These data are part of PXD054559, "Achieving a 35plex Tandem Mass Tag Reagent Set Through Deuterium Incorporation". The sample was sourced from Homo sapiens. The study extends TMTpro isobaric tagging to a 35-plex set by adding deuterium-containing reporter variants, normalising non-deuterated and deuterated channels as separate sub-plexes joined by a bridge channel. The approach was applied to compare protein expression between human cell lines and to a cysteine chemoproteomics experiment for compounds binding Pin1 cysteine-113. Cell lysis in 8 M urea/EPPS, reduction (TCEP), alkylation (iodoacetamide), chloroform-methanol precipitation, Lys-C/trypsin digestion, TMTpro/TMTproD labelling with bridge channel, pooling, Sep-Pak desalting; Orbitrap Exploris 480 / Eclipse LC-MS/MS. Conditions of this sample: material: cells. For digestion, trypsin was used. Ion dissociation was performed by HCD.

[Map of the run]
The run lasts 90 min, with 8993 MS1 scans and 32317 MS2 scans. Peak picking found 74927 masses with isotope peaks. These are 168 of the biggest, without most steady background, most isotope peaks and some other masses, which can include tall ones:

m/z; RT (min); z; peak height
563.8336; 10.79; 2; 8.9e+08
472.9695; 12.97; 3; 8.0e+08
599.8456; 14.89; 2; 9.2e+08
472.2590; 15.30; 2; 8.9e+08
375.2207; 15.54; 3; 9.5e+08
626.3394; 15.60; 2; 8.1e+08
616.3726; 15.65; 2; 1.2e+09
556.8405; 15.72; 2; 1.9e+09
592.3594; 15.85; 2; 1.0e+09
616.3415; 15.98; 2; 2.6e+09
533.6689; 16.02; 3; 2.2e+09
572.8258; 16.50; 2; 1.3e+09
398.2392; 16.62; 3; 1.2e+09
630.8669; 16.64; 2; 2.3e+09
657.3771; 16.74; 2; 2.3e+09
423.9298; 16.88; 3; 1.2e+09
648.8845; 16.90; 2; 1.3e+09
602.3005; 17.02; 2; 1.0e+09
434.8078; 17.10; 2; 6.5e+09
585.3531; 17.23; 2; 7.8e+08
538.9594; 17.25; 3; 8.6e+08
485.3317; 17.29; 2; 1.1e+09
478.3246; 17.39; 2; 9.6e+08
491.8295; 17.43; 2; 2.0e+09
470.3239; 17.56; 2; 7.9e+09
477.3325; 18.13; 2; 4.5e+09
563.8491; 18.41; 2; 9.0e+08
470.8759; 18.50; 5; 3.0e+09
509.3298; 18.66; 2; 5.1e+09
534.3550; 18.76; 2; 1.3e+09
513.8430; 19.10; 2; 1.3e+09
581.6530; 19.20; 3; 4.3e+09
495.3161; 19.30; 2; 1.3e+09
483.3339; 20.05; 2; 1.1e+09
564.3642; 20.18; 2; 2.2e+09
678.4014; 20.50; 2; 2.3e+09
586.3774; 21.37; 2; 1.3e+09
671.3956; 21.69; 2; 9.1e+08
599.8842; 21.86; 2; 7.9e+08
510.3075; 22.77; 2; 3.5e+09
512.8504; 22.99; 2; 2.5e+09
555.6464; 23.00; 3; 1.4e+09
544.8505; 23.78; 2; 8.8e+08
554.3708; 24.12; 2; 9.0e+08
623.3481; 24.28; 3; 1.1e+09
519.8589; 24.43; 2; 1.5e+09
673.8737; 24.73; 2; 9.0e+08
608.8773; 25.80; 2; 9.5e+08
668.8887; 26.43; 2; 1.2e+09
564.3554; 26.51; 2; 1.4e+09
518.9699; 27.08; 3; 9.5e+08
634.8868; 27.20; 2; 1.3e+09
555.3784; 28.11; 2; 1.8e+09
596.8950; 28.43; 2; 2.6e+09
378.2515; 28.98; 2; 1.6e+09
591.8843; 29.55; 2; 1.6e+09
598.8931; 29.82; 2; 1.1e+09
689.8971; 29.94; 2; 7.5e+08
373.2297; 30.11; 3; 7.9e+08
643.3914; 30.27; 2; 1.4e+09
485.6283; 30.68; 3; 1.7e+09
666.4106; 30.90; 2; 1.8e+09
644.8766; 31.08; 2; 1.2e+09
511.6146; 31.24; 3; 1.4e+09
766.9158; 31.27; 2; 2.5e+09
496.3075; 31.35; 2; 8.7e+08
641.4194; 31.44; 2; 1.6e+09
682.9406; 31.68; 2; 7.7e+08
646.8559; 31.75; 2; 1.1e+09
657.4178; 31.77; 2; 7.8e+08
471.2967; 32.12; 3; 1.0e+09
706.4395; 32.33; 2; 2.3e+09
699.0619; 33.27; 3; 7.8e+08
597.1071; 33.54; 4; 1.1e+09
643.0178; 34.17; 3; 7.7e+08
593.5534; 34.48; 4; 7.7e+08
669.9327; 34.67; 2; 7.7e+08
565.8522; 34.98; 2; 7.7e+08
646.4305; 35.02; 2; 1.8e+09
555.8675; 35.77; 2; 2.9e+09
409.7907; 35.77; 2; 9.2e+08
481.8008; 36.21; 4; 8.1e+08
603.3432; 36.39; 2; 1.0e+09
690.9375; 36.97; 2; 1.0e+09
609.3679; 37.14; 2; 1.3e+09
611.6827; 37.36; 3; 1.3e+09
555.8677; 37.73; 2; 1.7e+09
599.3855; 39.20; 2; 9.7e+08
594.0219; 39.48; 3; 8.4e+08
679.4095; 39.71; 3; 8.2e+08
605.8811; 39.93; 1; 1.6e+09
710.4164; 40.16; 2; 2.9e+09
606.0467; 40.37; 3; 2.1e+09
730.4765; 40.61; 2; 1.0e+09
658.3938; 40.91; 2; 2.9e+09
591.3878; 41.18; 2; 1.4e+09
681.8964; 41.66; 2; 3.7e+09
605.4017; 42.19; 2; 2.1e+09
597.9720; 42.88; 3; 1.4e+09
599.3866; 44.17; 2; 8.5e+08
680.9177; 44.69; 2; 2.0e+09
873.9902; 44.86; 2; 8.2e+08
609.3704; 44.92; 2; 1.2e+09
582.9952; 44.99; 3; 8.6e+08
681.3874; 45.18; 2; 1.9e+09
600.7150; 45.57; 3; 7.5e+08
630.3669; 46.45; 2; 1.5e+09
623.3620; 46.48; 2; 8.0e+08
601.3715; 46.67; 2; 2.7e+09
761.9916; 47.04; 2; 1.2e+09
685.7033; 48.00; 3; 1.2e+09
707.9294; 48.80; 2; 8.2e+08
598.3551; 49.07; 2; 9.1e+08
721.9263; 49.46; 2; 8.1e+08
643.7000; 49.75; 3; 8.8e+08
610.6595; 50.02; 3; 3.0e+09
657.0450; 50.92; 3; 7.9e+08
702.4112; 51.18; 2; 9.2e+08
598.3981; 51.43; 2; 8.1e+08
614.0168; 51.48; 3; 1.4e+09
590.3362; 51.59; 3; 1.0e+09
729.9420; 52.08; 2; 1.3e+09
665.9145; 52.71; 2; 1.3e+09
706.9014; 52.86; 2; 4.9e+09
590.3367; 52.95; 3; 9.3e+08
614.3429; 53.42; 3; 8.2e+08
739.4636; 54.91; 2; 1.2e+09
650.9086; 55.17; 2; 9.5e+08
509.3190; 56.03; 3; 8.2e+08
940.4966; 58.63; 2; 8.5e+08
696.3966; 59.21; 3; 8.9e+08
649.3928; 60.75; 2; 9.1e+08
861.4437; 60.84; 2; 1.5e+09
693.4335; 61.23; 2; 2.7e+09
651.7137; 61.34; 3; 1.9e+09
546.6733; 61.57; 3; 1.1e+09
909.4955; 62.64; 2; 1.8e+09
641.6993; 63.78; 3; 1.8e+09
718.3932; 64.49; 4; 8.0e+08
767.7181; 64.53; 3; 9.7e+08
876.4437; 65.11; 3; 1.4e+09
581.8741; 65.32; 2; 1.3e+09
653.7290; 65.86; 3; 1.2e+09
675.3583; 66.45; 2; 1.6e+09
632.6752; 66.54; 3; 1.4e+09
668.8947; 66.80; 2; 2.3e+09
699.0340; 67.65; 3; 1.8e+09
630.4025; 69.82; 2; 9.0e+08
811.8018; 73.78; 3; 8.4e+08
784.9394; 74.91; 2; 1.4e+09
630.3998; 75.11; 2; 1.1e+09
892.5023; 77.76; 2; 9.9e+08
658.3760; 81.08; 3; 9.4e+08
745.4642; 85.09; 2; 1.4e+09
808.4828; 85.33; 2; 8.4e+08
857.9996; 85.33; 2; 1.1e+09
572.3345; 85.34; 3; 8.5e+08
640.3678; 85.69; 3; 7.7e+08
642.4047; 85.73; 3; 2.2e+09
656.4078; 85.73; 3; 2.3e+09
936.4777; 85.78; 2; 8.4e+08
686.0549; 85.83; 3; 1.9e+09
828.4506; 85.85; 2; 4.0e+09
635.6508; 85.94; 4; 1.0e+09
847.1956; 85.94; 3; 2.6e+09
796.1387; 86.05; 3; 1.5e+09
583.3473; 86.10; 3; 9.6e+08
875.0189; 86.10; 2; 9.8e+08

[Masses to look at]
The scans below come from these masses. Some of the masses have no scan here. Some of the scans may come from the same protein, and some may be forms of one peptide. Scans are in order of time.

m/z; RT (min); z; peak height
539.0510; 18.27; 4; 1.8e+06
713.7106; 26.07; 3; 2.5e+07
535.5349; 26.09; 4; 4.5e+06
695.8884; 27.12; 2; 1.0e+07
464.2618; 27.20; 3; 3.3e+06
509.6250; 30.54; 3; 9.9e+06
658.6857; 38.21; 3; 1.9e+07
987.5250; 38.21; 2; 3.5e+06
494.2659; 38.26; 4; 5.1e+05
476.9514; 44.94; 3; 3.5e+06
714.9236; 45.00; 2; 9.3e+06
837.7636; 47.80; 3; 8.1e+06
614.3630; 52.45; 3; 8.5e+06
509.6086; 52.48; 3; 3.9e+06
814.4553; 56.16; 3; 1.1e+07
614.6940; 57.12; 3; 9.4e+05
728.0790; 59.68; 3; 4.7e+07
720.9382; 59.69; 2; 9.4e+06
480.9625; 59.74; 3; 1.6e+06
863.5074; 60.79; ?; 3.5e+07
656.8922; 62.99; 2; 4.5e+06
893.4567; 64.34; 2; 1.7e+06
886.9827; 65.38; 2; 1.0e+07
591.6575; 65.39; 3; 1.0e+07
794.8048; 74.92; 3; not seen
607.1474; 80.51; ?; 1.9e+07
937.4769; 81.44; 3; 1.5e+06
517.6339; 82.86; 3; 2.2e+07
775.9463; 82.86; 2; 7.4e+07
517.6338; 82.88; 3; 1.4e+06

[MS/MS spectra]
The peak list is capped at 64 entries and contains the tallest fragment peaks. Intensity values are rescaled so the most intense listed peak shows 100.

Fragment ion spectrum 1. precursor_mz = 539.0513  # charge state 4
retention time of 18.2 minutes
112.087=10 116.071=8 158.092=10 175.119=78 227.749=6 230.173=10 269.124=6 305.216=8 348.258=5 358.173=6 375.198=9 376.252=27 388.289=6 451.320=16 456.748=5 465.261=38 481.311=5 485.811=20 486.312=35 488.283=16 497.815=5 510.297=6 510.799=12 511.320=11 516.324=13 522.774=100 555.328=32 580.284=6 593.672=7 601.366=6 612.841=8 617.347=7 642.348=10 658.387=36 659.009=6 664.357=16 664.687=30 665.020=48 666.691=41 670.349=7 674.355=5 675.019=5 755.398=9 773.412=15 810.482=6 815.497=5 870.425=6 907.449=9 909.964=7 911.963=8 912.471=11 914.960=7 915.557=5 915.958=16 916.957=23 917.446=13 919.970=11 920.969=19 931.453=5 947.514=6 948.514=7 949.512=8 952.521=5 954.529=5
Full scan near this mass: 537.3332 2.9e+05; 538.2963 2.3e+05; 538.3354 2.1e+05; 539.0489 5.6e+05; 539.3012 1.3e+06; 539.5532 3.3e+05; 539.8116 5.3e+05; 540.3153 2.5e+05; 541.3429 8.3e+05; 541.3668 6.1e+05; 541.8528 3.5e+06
Match: [TMTpro]-K[TMTpro]QEDDRDGLLAER
Confidence: near certain
Competing matches: none
From: Transmembrane protein 106C (TMEM106C, Q9BVX2)
Peak assignments:
imm R-NH3 112.087
y1-NH3 158.092
y1 175.119
whole tag 305.216
y3-NH3 358.173
y3 375.198
y8-NH3++ 456.748
y8++ 465.261
y4 488.283
b3++ 497.815
y9++ 522.774
b4++ 555.328
y10++ 580.284
b10+++ 593.672
y5 601.366
b5++ 612.841
b11+++ 617.347
y6 658.387
y7-H2O 755.398
y7 773.412

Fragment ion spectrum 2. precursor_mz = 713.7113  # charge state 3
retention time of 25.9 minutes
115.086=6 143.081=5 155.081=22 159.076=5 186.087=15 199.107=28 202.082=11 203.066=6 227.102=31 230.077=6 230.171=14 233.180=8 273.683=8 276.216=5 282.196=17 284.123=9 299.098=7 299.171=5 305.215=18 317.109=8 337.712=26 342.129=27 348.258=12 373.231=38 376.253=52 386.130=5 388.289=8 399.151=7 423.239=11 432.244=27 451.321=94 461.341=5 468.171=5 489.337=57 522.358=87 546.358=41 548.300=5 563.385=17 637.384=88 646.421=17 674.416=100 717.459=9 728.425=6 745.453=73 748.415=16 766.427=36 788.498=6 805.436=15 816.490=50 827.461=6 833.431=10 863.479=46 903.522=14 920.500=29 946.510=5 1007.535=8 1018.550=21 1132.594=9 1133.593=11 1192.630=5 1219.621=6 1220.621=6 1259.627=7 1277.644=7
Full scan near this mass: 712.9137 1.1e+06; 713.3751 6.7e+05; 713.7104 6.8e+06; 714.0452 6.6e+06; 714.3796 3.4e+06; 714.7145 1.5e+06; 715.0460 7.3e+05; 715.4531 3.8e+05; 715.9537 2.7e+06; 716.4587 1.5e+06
Match: [TMTpro]-ALGQAASDNSGPEDAK[TMTpro]
Confidence: near certain
Competing matches: none
From: BOS complex subunit NOMO1 (NOMO1, Q15155) (or a close relative)
Peak assignments:
internal-AA-CO 115.086
internal-AA 143.081
internal-GP 155.081
internal-AS 159.076
internal-GQ 186.087
internal-PE-CO 199.107
internal-NS 202.082
internal-SD 203.066
internal-PE 227.102
internal-DN 230.077
internal-GPE 284.123
internal-SDN-H2O 299.098
internal-LGQ 299.171
whole tag 305.215
internal-SDN 317.109
internal-PED 342.129
a1 348.258
b1 376.253
internal-GPED 399.151
y5-H2O++ 423.239
y5++ 432.244
y1 451.321
a2 461.341
b2 489.337
y2 522.358
b3 546.358
y3 637.384
a4 646.421
b4 674.416
a5 717.459
b5-NH3 728.425
b5 745.453
y4-H2O 748.415
y4 766.427
a6 788.498
b6 816.490
y5 863.479
b7 903.522
y6 920.500
y7 1007.535
b8 1018.550
b9 1132.594
b9 isotope 1133.593
b10 1219.621
b10 isotope 1220.621
b11-NH3 1259.627

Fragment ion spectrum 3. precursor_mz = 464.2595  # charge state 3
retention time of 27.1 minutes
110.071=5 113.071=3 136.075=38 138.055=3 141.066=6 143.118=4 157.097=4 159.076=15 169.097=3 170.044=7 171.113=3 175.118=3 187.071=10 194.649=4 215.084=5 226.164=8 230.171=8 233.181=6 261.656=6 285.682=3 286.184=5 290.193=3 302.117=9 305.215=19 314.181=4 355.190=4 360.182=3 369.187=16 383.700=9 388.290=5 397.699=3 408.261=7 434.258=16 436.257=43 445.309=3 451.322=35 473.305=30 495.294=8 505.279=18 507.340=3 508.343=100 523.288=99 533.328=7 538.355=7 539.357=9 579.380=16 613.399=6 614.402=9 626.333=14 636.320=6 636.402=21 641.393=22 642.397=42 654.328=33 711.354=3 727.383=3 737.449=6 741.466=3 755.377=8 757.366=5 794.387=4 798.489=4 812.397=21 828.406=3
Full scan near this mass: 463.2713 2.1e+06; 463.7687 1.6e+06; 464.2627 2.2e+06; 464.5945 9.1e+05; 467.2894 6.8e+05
Match: [TMTpro]-MSMTGAGK[TMTpro]
Confidence: near certain
Competing matches: none
From: Histone-lysine N-methyltransferase EHMT2 (EHMT2, Q96KQ7)
Peak assignments:
internal-TG-H2O 141.066
internal-TG 159.076
y1++ 226.164
y3++ 290.193
whole tag 305.215
a1 408.261
b1 436.257
y1 451.322
a2 495.294
b2-H2O 505.279
y2 508.343
b2 523.288
y3 579.380
a3 626.333
b3-H2O 636.320
y4 636.402
b3 654.328
a4 727.383
y5 737.449
b4 755.377
b5-H2O 794.387
b5 812.397

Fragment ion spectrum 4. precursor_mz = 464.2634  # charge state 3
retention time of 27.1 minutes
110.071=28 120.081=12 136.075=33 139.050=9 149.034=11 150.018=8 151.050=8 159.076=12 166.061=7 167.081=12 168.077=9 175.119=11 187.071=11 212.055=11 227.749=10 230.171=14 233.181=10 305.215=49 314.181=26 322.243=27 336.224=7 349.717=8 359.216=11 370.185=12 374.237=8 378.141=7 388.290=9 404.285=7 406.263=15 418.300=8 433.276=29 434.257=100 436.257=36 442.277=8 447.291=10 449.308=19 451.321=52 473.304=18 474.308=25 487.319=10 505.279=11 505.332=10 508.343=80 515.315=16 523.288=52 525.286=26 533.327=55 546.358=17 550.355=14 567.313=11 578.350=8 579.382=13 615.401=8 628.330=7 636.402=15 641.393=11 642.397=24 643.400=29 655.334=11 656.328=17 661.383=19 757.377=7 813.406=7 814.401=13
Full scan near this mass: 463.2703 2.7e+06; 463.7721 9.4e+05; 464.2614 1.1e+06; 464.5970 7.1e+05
Same precursor as scan 3 and at about the same time. Shared peaks include that scan's b1, b2, y1, y2, y3 and y4.
Match: [TMTpro]-MSMTGAGK[TMTpro]
Confidence: near certain
Competing matches: none
From: Histone-lysine N-methyltransferase EHMT2 (EHMT2, Q96KQ7)
Peak assignments:
whole tag 305.215
b1 436.257
y1 451.321
b2-H2O 505.279
y2 508.343
b2 523.288
y3 579.382
y4 636.402

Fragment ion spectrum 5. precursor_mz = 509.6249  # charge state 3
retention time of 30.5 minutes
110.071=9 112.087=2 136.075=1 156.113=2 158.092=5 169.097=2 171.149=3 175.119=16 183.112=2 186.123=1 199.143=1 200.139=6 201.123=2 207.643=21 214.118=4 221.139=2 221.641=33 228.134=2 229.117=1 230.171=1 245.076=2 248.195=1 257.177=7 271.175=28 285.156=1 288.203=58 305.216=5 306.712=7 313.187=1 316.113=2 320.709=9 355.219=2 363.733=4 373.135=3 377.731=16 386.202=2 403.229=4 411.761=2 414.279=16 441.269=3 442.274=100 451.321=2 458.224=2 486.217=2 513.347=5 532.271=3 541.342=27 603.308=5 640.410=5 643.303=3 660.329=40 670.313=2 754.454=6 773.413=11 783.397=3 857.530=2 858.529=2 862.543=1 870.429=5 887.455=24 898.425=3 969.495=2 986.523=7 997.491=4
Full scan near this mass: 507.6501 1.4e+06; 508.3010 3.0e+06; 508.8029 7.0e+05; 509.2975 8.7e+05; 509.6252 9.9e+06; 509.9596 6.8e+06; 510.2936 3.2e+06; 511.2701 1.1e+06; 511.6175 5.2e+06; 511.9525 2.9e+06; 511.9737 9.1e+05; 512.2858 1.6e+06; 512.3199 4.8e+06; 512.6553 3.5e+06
Match: [TMTpro]-HVVNIGAEDLR
Confidence: near certain
Competing matches: none
From: Plastin-3 (PLS3, P13797)
Peak assignments:
imm H 110.071
imm R-NH3 112.087
y1-NH3 158.092
internal-VV-CO 171.149
y1 175.119
internal-VN-CO 186.123
internal-VV 199.143
internal-NI-CO 200.139
internal-DL-CO 201.123
internal-VN 214.118
b1++ 221.641
internal-NI 228.134
internal-DL 229.117
internal-ED 245.076
b2++ 271.175
internal-NIG 285.156
y2 288.203
whole tag 305.216
internal-VVN 313.187
internal-AED 316.113
b3++ 320.709
internal-GAED 373.135
b4++ 377.731
y3-NH3 386.202
y3 403.229
a1 414.279
b1 442.274
a2 513.347
y4 532.271
b2 541.342
y5 603.308
b3 640.410
y6-NH3 643.303
y6 660.329
b4 754.454
y7 773.413
y8-NH3 870.429
y8 887.455
y9-NH3 969.495
y9 986.523

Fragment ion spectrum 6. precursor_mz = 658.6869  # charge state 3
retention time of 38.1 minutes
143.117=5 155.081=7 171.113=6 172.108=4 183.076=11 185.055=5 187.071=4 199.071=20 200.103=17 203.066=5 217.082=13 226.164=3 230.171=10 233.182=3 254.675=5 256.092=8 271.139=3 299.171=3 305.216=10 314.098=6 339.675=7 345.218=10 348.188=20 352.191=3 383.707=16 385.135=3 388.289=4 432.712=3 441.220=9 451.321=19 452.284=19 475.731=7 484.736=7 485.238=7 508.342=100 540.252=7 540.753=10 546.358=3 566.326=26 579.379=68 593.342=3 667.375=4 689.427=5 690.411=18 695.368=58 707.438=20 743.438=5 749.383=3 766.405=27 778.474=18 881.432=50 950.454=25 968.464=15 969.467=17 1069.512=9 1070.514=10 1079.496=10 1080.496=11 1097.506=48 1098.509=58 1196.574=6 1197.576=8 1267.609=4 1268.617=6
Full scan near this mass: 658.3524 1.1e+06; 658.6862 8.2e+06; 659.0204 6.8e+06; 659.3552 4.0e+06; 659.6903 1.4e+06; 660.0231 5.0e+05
Match: [TMTpro]-FNEADSEVAQAGK[TMTpro]
Confidence: near certain
Competing matches: none
From: a variant or close relative of E3 ubiquitin-protein ligase TRIM33 (TRIM33, Q9UPN9)
Peak assignments:
internal-VA-CO 143.117
internal-VA 171.113
internal-AQ-CO 172.108
internal-DS-H2O 185.055
internal-AD 187.071
internal-SE-H2O 199.071
internal-AQ 200.103
internal-DS 203.066
internal-SE 217.082
y1++ 226.164
y2++ 254.675
internal-AQA 271.139
internal-VAQ 299.171
whole tag 305.216
y1 451.321
b1 452.284
y2 508.342
b2 566.326
y3 579.379
a3 667.375
y4-H2O 689.427
y4-NH3 690.411
b3 695.368
y4 707.438
b4-NH3 749.383
b4 766.405
y5 778.474
b5 881.432
b6-H2O 950.454
b6 968.464
b6 isotope 969.467
a7 1069.512
a7 isotope 1070.514
b7-H2O 1079.496
b7-H2O isotope 1080.496
b7 1097.506
b7 isotope 1098.509
b8 1196.574
b8 isotope 1197.576
b9 1267.609
b9 isotope 1268.617

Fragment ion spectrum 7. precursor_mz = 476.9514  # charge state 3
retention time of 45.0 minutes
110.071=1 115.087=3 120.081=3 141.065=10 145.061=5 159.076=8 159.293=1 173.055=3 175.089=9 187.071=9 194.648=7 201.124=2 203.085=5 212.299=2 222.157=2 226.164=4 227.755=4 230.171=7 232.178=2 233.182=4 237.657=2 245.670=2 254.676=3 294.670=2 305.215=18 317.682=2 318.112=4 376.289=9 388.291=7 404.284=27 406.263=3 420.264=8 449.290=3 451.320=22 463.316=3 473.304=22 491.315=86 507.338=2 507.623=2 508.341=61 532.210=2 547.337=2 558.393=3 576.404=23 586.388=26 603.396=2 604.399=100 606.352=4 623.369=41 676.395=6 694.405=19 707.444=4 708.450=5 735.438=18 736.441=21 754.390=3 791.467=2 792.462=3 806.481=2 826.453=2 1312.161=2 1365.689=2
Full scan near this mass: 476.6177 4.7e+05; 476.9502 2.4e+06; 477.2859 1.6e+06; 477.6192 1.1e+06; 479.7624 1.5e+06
Match: [TMTpro]-VSLMADGK[TMTpro]
Confidence: near certain
Competing matches: none
From: E3 ubiquitin-protein ligase ZFP91 (ZFP91, Q96JP5)
Peak assignments:
internal-DG-CO 145.061
internal-AD-CO 159.076
internal-DG 173.055
internal-MA-CO 175.089
internal-AD 187.071
internal-SL 201.124
internal-MA 203.085
y1++ 226.164
y2++ 254.676
whole tag 305.215
internal-MAD 318.112
a1 376.289
b1 404.284
y1 451.320
a2 463.316
b2-H2O 473.304
b2 491.315
y2 508.341
a3 576.404
b3-H2O 586.388
b3 604.399
y3 623.369
y4-H2O 676.395
y4 694.405
a4 707.444
b4 735.438
b5 806.481

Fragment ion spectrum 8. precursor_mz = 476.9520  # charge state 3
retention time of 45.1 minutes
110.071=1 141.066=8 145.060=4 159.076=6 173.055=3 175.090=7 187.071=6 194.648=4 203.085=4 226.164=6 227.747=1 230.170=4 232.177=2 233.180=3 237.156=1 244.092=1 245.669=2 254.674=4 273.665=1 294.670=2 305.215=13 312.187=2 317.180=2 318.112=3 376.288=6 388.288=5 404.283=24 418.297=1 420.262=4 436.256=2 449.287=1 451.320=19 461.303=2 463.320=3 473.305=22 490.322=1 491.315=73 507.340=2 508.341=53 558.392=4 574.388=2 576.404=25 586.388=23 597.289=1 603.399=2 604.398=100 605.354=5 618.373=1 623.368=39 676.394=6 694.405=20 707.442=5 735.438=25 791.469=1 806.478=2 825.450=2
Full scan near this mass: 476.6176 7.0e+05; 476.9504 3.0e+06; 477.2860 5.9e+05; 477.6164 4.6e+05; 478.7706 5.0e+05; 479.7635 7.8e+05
The same precursor as scan 7 and at about the same time. Shared peaks include that scan's b4, b5, y1, y1++, y2, y2++, y3 and y4.
Match: [TMTpro]-VSLMADGK[TMTpro]
Confidence: near certain
Competing matches: none
From: E3 ubiquitin-protein ligase ZFP91 (ZFP91, Q96JP5)
Peak assignments:
internal-DG-CO 145.060
internal-AD-CO 159.076
internal-DG 173.055
internal-MA-CO 175.090
internal-AD 187.071
internal-MA 203.085
y1++ 226.164
internal-ADG 244.092
y2++ 254.674
whole tag 305.215
y3++ 312.187
internal-MAD 318.112
a1 376.288
b1 404.283
y1 451.320
a2 463.320
b2-H2O 473.305
b2 491.315
y2 508.341
a3 576.404
b3-H2O 586.388
b3 604.398
y3-H2O 605.354
y3 623.368
y4-H2O 676.394
y4 694.405
a4 707.442
b4 735.438
b5 806.478
y5 825.450

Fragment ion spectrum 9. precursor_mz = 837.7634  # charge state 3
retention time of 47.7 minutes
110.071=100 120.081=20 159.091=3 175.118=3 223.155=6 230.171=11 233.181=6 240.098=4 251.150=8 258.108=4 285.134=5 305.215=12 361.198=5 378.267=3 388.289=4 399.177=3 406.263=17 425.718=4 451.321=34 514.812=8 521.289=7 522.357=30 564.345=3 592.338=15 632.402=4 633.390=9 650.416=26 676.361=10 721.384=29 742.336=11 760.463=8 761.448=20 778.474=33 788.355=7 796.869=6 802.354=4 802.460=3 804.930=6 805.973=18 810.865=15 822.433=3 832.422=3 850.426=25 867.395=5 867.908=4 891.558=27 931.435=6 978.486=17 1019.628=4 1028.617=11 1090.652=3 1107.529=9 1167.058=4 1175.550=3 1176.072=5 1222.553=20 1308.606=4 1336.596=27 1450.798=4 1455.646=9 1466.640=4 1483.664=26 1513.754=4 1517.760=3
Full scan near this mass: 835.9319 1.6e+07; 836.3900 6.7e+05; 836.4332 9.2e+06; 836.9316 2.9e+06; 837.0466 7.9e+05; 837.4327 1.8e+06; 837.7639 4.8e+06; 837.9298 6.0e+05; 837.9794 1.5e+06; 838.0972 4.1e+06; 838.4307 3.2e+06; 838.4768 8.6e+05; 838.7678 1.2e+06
Match: [TMTpro]-TWEEQEDNFHLQQAK[TMTpro]
Confidence: near certain
Competing matches: none
From: Splicing factor Cactin (CACTIN, Q8WUQ7)
Peak assignments:
imm H 110.071
imm F 120.081
imm W 159.091
internal-HL-CO 223.155
internal-EQ-H2O 240.098
internal-HL 251.150
internal-EQ 258.108
internal-FH 285.134
whole tag 305.215
a1 378.267
internal-NFH 399.177
b1 406.263
y1 451.321
y6++ 514.812
y2 522.357
a2 564.345
b2 592.338
y3-H2O 632.402
y3-NH3 633.390
y3 650.416
b3 721.384
y4-H2O 760.463
y4-NH3 761.448
y4 778.474
b10-NH3++ 802.354
b10++ 810.865
y11-H2O++ 822.433
b4-H2O 832.422
b4 850.426
y5 891.558
b12++ 931.435
b5 978.486
y6 1028.617
b6 1107.529
b7 1222.553
a8 1308.606
b8 1336.596
b9-NH3 1466.640
b9 1483.664

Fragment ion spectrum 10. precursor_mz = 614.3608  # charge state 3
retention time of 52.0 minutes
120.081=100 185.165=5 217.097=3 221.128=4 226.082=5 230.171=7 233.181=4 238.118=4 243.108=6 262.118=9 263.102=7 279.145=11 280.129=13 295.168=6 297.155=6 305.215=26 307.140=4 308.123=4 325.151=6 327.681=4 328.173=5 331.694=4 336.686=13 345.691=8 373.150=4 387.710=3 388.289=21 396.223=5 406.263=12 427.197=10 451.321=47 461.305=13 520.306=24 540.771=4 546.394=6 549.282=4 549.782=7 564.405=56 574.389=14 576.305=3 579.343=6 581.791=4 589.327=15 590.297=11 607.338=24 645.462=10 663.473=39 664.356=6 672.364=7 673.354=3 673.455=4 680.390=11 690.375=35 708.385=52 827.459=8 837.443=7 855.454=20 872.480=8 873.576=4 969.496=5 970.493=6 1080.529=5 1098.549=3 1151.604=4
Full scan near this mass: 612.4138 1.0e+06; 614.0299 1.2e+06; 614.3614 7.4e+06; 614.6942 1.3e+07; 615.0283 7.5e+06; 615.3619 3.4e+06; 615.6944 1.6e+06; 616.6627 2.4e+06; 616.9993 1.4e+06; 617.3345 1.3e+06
Match: unknown

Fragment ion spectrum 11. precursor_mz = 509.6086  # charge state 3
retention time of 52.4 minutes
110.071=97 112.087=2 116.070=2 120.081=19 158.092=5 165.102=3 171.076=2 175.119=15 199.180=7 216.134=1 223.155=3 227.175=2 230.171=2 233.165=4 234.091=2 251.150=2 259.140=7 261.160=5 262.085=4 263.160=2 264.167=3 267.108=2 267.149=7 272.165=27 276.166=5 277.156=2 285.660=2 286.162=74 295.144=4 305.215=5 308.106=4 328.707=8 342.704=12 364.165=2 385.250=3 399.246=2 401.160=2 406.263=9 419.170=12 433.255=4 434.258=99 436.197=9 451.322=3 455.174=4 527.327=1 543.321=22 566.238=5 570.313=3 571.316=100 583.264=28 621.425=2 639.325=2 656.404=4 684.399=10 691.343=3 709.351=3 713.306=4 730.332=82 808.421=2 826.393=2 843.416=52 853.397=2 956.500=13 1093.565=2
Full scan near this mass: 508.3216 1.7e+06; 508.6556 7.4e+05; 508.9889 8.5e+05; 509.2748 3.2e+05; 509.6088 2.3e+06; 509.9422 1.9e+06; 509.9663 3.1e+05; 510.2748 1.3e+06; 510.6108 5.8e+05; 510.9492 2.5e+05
Match: [TMTpro]-EHLIFFC[Carbamidomethyl]TR
Confidence: near certain
Competing matches: none
From: Natural cytotoxicity triggering receptor 3 ligand 1 (NCR3LG1, Q68D85)
Peak assignments:
imm H 110.071
imm R-NH3 112.087
imm F 120.081
y1-NH3 158.092
y1 175.119
internal-LI-CO 199.180
internal-HL-CO 223.155
internal-LI 227.175
internal-IF-CO 233.165
internal-C[Carbamidomethyl]T-CO 234.091
internal-HL 251.150
y2-NH3 259.140
internal-IF 261.160
internal-C[Carbamidomethyl]T 262.085
internal-FF-CO 267.149
y2 276.166
b2-H2O++ 277.156
b2++ 286.162
internal-FF 295.144
whole tag 305.215
internal-FC[Carbamidomethyl] 308.106
b3++ 342.704
b4++ 399.246
a1 406.263
y3-NH3 419.170
b1 434.258
y3 436.197
internal-FFC[Carbamidomethyl] 455.174
a2 543.321
y4-NH3 566.238
b2 571.316
y4 583.264
a3 656.404
b3 684.399
y5-NH3 713.306
y5 730.332
y6-NH3 826.393
y6 843.416
y7 956.500
y8 1093.565

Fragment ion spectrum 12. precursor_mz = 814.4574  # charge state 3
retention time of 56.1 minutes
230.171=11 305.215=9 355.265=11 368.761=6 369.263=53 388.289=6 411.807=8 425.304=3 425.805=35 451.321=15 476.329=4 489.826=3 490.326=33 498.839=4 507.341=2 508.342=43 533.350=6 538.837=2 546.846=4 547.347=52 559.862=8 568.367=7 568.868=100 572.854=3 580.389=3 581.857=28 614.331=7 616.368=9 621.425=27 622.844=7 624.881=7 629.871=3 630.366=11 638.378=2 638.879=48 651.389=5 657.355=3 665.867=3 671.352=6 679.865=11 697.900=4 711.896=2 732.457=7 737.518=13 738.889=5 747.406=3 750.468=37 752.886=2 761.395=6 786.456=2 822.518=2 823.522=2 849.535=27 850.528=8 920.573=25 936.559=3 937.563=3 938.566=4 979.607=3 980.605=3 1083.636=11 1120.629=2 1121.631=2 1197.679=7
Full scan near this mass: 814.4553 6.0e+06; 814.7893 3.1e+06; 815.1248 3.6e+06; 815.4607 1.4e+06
Match: [TMTpro]-K[TMTpro]LENC[Trioxidation]NYAVELGK[TMTpro]
Confidence: toss-up
Competing matches: [TMTpro]-K[TMTpro]IENC[Trioxidation]NYAVELGK[TMTpro] [long shot]
The sequence fits with Ile and with Leu.
From: Plastin-3 (PLS3, P13797) (or a close relative)
Peak assignments, assuming the first:
whole tag 305.215
b1++ 369.263
b2++ 425.805
y1 451.321
b3++ 490.326
y2 508.342
b4-NH3++ 538.837
b4++ 547.347
b5-NH3++ 614.331
y3 621.425
b5++ 622.844
b6-NH3++ 671.352
b6++ 679.865
y4-H2O 732.457
b1 737.518
y4 750.468
b7-NH3++ 752.886
b7++ 761.395
y5 849.535
y6 920.573
y7 1083.636
y8 1197.679

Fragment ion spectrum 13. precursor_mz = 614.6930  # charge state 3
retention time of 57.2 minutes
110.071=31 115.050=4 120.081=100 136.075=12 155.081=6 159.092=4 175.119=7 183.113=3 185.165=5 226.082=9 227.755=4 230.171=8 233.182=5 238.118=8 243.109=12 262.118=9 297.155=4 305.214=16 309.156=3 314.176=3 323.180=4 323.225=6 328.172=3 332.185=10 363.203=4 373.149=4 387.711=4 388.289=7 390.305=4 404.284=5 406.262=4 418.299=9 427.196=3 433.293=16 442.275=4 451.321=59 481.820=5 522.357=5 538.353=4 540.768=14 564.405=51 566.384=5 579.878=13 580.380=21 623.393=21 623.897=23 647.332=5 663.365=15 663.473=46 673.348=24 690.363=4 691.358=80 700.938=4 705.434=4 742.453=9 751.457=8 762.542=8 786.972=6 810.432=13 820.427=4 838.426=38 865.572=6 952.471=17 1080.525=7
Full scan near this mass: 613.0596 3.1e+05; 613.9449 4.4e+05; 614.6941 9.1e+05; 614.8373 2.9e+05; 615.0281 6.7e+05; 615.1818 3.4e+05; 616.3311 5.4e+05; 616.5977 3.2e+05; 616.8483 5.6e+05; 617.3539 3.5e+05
Match: [TMTpro]-TN[Ammonia-loss]STFNQVVLK[TMTpro]
Confidence: likely
Competing matches: none
From: Large ribosomal subunit protein eL18 (RPL18, Q07020), if the peptide is right
Peak assignments:
imm F 120.081
internal-NQ 243.109
internal-FN 262.118
whole tag 305.214
b1 406.262
y1 451.321
y2 564.405
a4 663.365
y3 663.473
b4-H2O 673.348
b4 691.358
y4 762.542
a5 810.432
b5 838.426
b6 952.471
b7 1080.525

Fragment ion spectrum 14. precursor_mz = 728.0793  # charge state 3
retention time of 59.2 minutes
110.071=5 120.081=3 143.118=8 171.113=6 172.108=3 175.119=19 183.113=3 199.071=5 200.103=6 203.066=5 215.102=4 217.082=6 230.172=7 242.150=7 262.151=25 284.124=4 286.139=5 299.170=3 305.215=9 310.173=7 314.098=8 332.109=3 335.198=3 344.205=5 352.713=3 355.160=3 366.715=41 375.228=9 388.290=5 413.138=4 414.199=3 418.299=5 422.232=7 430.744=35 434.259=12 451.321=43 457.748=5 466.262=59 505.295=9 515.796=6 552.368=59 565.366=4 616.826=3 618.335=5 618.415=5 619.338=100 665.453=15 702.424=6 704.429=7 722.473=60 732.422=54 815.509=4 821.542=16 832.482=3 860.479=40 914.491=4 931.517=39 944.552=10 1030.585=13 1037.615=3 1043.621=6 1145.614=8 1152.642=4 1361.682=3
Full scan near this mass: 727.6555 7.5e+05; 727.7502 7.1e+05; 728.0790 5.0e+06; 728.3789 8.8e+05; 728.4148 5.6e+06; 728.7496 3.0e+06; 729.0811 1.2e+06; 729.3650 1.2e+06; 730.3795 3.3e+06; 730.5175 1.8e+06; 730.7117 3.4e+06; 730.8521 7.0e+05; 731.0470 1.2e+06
Match: [TMTpro]-EANIQAVDSEVGLTK[TMTpro]
Confidence: near certain
Competing matches: none
From: STE20-like serine/threonine-protein kinase (SLK, Q9H2G2)
Peak assignments:
internal-AV-CO 143.118
internal-AV 171.113
internal-QA-CO 172.108
internal-SE-H2O 199.071
internal-QA 200.103
internal-DS 203.066
internal-VD 215.102
internal-SE 217.082
internal-IQ 242.150
internal-AVD 286.139
internal-ANI 299.170
whole tag 305.215
internal-DSE-H2O 314.098
internal-DSE 332.109
internal-QAVD 414.199
b1 434.259
y1 451.321
b2 505.295
y2 552.368
b3 619.338
y3 665.453
a4 704.429
y4 722.473
b4 732.422
y5 821.542
a5 832.482
b5 860.479
b6-NH3 914.491
b6 931.517
b7 1030.585
y7 1037.615
b8 1145.614
y8 1152.642
b10 1361.682

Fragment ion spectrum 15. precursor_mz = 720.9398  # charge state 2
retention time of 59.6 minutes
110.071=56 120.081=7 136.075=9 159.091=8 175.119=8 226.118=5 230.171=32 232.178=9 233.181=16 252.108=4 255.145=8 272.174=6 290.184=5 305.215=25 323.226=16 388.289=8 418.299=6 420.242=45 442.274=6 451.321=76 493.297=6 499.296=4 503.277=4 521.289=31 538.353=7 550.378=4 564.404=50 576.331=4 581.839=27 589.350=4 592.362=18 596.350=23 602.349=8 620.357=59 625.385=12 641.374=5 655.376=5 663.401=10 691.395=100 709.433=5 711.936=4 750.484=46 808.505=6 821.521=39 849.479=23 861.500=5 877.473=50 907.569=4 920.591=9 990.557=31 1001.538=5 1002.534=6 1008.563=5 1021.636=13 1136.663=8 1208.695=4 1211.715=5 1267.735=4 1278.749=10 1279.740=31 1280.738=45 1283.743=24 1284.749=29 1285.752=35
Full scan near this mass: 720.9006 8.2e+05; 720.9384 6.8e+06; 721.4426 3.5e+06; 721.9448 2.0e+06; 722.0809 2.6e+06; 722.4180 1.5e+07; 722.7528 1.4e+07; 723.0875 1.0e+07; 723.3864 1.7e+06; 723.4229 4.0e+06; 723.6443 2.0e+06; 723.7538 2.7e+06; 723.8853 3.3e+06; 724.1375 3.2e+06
Match: [TMTpro]-DTVAWLK[TMTpro]
Confidence: near certain
Competing matches: none
From: Merlin (NF2, P35240)
Peak assignments:
imm W 159.091
whole tag 305.215
b1 420.242
y1 451.321
a2 493.297
b2-H2O 503.277
b2 521.289
y2 564.404
a3 592.362
b3-H2O 602.349
b3 620.357
a4 663.401
b4 691.395
prec-H2O++ 711.936
y3 750.484
y4 821.521
a5 849.479
b5 877.473
y5 920.591
b6 990.557
y6 1021.636

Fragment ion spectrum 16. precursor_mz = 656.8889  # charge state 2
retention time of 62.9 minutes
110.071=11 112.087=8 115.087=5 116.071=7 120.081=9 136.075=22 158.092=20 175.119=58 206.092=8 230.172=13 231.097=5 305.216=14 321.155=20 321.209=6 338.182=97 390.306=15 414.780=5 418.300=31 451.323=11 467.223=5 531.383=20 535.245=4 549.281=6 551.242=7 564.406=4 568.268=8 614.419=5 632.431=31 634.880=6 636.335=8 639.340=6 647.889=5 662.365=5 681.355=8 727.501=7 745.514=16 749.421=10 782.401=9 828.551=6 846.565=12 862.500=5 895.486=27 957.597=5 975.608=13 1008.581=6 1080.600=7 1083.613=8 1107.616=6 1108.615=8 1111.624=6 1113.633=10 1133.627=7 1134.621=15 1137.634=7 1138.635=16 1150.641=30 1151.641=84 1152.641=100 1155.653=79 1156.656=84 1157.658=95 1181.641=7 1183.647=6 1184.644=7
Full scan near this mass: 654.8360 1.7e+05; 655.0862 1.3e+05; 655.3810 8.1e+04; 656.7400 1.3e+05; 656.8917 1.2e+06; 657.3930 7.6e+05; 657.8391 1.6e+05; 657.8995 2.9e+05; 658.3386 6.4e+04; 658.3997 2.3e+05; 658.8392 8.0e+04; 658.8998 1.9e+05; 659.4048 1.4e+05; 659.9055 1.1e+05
Match: [TMTpro]-ILTLTEYR
Confidence: very likely
Competing matches: none
From: AP-4 complex accessory subunit RUSC2 (RUSC2, Q8N2Y8)
Peak assignments:
imm R-NH3 112.087
imm Y 136.075
y1-NH3 158.092
y1 175.119
whole tag 305.216
y2-NH3 321.155
y2 338.182
a1 390.306
b1 418.300
y3 467.223
b2 531.383
y4-NH3 551.242
y4 568.268
b3-H2O 614.419
b3 632.431
prec-H2O++ 647.889
y5 681.355
b4-H2O 727.501
b4 745.514
y6 782.401
b5-H2O 828.551
b5 846.565
y7 895.486
b6-H2O 957.597
b6 975.608

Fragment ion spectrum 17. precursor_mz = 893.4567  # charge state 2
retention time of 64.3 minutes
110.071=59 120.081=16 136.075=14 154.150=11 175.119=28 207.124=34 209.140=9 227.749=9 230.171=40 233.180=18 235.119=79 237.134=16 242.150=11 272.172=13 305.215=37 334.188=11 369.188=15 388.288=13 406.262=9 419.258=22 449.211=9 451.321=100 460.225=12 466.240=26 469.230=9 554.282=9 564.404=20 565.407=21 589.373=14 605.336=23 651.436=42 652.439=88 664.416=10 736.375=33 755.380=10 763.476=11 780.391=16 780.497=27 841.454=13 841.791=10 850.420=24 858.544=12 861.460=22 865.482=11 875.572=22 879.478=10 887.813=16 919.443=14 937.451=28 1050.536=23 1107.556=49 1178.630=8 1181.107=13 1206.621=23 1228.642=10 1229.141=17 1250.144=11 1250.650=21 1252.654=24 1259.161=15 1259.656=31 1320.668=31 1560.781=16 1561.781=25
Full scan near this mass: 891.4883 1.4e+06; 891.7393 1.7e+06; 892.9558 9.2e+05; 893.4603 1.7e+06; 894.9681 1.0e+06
Match: [TMTpro]-NWMNSLGVNPHVN
Confidence: near certain
Competing matches: none
From: Plastin-3 (PLS3, P13797)
Peak assignments:
imm H 110.071
whole tag 305.215
internal-PHV 334.188
y3 369.188
b1 419.258
y4-NH3 449.211
y4 466.240
b2 605.336
b3 736.375
b4 850.420
b5-H2O 919.443
b5 937.451
b6 1050.536
b7 1107.556
a8 1178.630
b8 1206.621
b9 1320.668

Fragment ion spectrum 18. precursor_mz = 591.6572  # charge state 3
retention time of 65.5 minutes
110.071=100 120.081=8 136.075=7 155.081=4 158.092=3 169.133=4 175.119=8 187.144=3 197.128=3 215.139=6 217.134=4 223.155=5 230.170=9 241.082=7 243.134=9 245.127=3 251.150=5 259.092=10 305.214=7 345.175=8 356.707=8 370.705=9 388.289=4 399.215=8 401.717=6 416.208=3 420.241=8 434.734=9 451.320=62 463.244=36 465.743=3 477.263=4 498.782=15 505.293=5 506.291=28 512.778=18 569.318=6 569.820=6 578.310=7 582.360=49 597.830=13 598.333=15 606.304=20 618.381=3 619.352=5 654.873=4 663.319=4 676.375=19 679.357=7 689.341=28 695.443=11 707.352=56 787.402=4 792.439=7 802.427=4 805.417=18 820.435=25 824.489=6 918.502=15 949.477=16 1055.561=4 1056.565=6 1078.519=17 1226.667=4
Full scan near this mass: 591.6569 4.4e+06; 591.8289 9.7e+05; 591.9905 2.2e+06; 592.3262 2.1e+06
Match: [TMTpro]-DGETLEELMK[TMTpro]
Confidence: near certain
Competing matches: none
From: Plastin-3 (PLS3, P13797)
Peak assignments:
whole tag 305.214
b1 420.241
y1 451.320
b2 477.263
a3 578.310
y2 582.360
b3 606.304
a4 679.357
b4-H2O 689.341
y3 695.443
b4 707.352
a5 792.439
b5-H2O 802.427
b5 820.435
y4 824.489
b6 949.477
b7 1078.519
Apparently also in the isolation window: [TMTpro]-SGGPHGAGVLGLHLEGPFISR [z=4] - y1 175.119, b3 506.291, y5 619.352, y6 676.375, y7 805.417, y8 918.502, y9 1055.561

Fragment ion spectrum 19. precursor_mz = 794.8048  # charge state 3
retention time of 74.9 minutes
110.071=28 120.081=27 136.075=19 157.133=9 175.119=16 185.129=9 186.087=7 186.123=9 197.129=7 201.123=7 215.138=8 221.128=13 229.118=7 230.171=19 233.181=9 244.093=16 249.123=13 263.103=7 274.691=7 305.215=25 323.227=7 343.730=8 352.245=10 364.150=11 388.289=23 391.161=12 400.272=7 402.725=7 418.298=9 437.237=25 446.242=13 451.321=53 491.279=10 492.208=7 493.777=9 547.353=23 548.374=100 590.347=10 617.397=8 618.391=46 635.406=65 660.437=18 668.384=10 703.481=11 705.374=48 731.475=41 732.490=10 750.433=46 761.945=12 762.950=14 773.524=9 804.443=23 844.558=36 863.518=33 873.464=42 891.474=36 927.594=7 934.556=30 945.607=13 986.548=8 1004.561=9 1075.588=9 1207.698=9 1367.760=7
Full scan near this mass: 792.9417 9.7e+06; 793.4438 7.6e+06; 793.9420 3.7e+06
Match: AGGK[TMTpro]ILTFDQLALDSPK[TMTpro]
Confidence: near certain
Competing matches: none
From: Large ribosomal subunit protein eL18 (RPL18, Q07020)
Peak assignments:
imm F 120.081
internal-LA-CO 157.133
internal-LA 185.129
b3 186.087
internal-LT-H2O 197.129
internal-LD-CO 201.123
internal-LT 215.138
internal-TF-CO 221.128
internal-LD 229.118
internal-DQ 244.093
internal-TF 249.123
internal-FD 263.103
y2++ 274.691
whole tag 305.215
internal-TFD 364.150
internal-FDQ 391.161
y1 451.321
internal-TFDQ 492.208
internal-GGK[TMTpro] 547.353
y2 548.374
y3-H2O 617.397
b4 618.391
y3 635.406
internal-GGK[TMTpro]I 660.437
b10++ 668.384
a5 703.481
b5 731.475
y4 750.433
b6 844.558
y5 863.518
b7-H2O 927.594
y6 934.556
b7 945.607
b9 1207.698

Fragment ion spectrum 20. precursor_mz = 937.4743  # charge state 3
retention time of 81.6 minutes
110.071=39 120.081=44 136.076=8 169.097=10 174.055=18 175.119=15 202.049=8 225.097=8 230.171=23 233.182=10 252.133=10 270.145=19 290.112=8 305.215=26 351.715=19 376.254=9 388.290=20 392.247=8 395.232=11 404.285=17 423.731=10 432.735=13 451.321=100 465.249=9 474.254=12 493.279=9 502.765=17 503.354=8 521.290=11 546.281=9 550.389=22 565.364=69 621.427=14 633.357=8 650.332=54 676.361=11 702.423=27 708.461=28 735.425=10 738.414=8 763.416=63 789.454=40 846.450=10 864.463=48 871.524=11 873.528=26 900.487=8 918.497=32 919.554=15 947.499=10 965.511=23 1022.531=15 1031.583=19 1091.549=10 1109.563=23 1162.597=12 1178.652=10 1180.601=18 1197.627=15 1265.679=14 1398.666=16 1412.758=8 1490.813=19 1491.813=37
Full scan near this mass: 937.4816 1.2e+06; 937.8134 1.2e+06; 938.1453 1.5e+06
Match: [TMTpro]-SEEITTGSAW[Dioxidation]FSFLESHNK[TMTpro]
Confidence: very likely
Competing matches: none
From: Astrocytic phosphoprotein PEA-15 (PEA15, Q15121)
Peak assignments:
imm H 110.071
imm F 120.081
internal-SH 225.097
internal-AW[Dioxidation] 290.112
whole tag 305.215
y3++ 351.715
b1 392.247
y4++ 395.232
y1 451.321
b2 521.290
y2 565.364
b3 650.332
y3 702.423
a4 735.425
b4 763.416
y4 789.454
b5-H2O 846.450
b5 864.463
y5-H2O 900.487
y5 918.497
b6-H2O 947.499
b6 965.511
b7 1022.531
y6 1031.583
b8-H2O 1091.549
b8 1109.563
b9-H2O 1162.597
y7 1178.652
b9 1180.601
y8 1265.679
b10 1398.666
y9 1412.758

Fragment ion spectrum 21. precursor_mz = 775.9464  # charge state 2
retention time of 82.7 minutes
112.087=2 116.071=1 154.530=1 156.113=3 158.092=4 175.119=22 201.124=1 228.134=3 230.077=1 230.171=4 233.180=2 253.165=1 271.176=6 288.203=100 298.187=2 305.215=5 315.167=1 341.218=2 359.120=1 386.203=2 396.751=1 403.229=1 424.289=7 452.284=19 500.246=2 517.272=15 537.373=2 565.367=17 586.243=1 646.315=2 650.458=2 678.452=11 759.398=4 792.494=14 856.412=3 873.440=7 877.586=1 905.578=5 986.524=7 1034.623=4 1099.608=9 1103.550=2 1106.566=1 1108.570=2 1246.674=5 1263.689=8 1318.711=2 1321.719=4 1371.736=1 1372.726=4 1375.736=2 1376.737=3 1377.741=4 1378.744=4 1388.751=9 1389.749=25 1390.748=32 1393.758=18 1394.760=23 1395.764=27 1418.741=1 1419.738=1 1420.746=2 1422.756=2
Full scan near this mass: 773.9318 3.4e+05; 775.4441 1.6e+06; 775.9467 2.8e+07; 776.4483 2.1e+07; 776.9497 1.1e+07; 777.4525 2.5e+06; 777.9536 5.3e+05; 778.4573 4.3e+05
Match: [TMTpro]-FLINLEGGDIR
Confidence: near certain
Competing matches: none
From: Isoleucine--tRNA ligase, mitochondrial (IARS2, Q9NSE4)
Peak assignments:
imm R-NH3 112.087
y1-NH3 158.092
y1 175.119
internal-IN 228.134
internal-GGD 230.077
y2-NH3 271.176
y2 288.203
whole tag 305.215
internal-LIN 341.218
internal-EGGD 359.120
y3-NH3 386.203
y3 403.229
a1 424.289
b1 452.284
y5-NH3 500.246
y5 517.272
a2 537.373
b2 565.367
y6 646.315
a3 650.458
b3 678.452
y7 759.398
b4 792.494
y8-NH3 856.412
y8 873.440
a5 877.586
b5 905.578
y9 986.524
b6 1034.623
y10 1099.608
b9-NH3 1246.674
b9 1263.689

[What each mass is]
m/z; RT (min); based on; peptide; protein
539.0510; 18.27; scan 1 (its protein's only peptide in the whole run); [TMTpro]-K[TMTpro]QEDDRDGLLAER; TMEM106C (rests on one peptide)
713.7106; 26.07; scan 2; [TMTpro]-ALGQAASDNSGPEDAK[TMTpro]; NOMO1 (or a close relative)
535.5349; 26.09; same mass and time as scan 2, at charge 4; [TMTpro]-ALGQAASDNSGPEDAK[TMTpro]; NOMO1 (or a close relative)
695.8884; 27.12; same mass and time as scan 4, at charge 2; [TMTpro]-MSMTGAGK[TMTpro]; EHMT2
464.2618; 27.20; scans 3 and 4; [TMTpro]-MSMTGAGK[TMTpro]; EHMT2
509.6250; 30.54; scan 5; [TMTpro]-HVVNIGAEDLR; PLS3
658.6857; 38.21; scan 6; [TMTpro]-FNEADSEVAQAGK[TMTpro]; a variant or close relative of TRIM33
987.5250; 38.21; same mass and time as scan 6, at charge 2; [TMTpro]-FNEADSEVAQAGK[TMTpro]; a variant or close relative of TRIM33
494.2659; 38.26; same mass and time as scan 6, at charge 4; [TMTpro]-FNEADSEVAQAGK[TMTpro]; a variant or close relative of TRIM33
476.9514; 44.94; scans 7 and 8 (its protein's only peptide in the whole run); [TMTpro]-VSLMADGK[TMTpro]; ZFP91 (rests on one peptide)
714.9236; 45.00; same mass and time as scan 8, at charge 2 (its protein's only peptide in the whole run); [TMTpro]-VSLMADGK[TMTpro]; ZFP91 (rests on one peptide)
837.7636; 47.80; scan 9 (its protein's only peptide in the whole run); [TMTpro]-TWEEQEDNFHLQQAK[TMTpro]; CACTIN (rests on one peptide)
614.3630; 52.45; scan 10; unknown; -
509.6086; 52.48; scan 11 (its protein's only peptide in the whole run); [TMTpro]-EHLIFFC[Carbamidomethyl]TR; NCR3LG1 (rests on one peptide)
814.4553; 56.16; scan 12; [TMTpro]-K[TMTpro]LENC[Trioxidation]NYAVELGK[TMTpro] (I or L uncertain); PLS3 (or a close relative)
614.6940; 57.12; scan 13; [TMTpro]-TN[Ammonia-loss]STFNQVVLK[TMTpro] (uncertain); RPL18, if the peptide is right
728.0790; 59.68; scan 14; [TMTpro]-EANIQAVDSEVGLTK[TMTpro]; SLK
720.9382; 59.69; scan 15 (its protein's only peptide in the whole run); [TMTpro]-DTVAWLK[TMTpro]; NF2 (rests on one peptide)
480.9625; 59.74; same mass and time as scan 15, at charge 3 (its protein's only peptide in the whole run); [TMTpro]-DTVAWLK[TMTpro]; NF2 (rests on one peptide)
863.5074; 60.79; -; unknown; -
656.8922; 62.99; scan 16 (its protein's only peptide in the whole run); [TMTpro]-ILTLTEYR; RUSC2 (rests on one peptide)
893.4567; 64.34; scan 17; [TMTpro]-NWMNSLGVNPHVN; PLS3
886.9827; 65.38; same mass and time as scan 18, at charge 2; [TMTpro]-DGETLEELMK[TMTpro]; PLS3
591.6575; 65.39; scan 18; [TMTpro]-DGETLEELMK[TMTpro]; PLS3
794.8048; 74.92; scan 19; AGGK[TMTpro]ILTFDQLALDSPK[TMTpro]; RPL18
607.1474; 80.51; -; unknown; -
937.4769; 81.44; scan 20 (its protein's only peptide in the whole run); [TMTpro]-SEEITTGSAW[Dioxidation]FSFLESHNK[TMTpro]; PEA15 (rests on one peptide)
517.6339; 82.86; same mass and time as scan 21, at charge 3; [TMTpro]-FLINLEGGDIR; IARS2
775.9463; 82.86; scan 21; [TMTpro]-FLINLEGGDIR; IARS2
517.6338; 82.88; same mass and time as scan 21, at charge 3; [TMTpro]-FLINLEGGDIR; IARS2

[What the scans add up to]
- Scans 5, 12, 17 and 18: 4 peptides of Plastin-3 (PLS3, P13797). These scans cover residues 210-220, 257-266, 405-417 and 459-471 of its 630 residues. 1 of the peptides could also come from a close relative.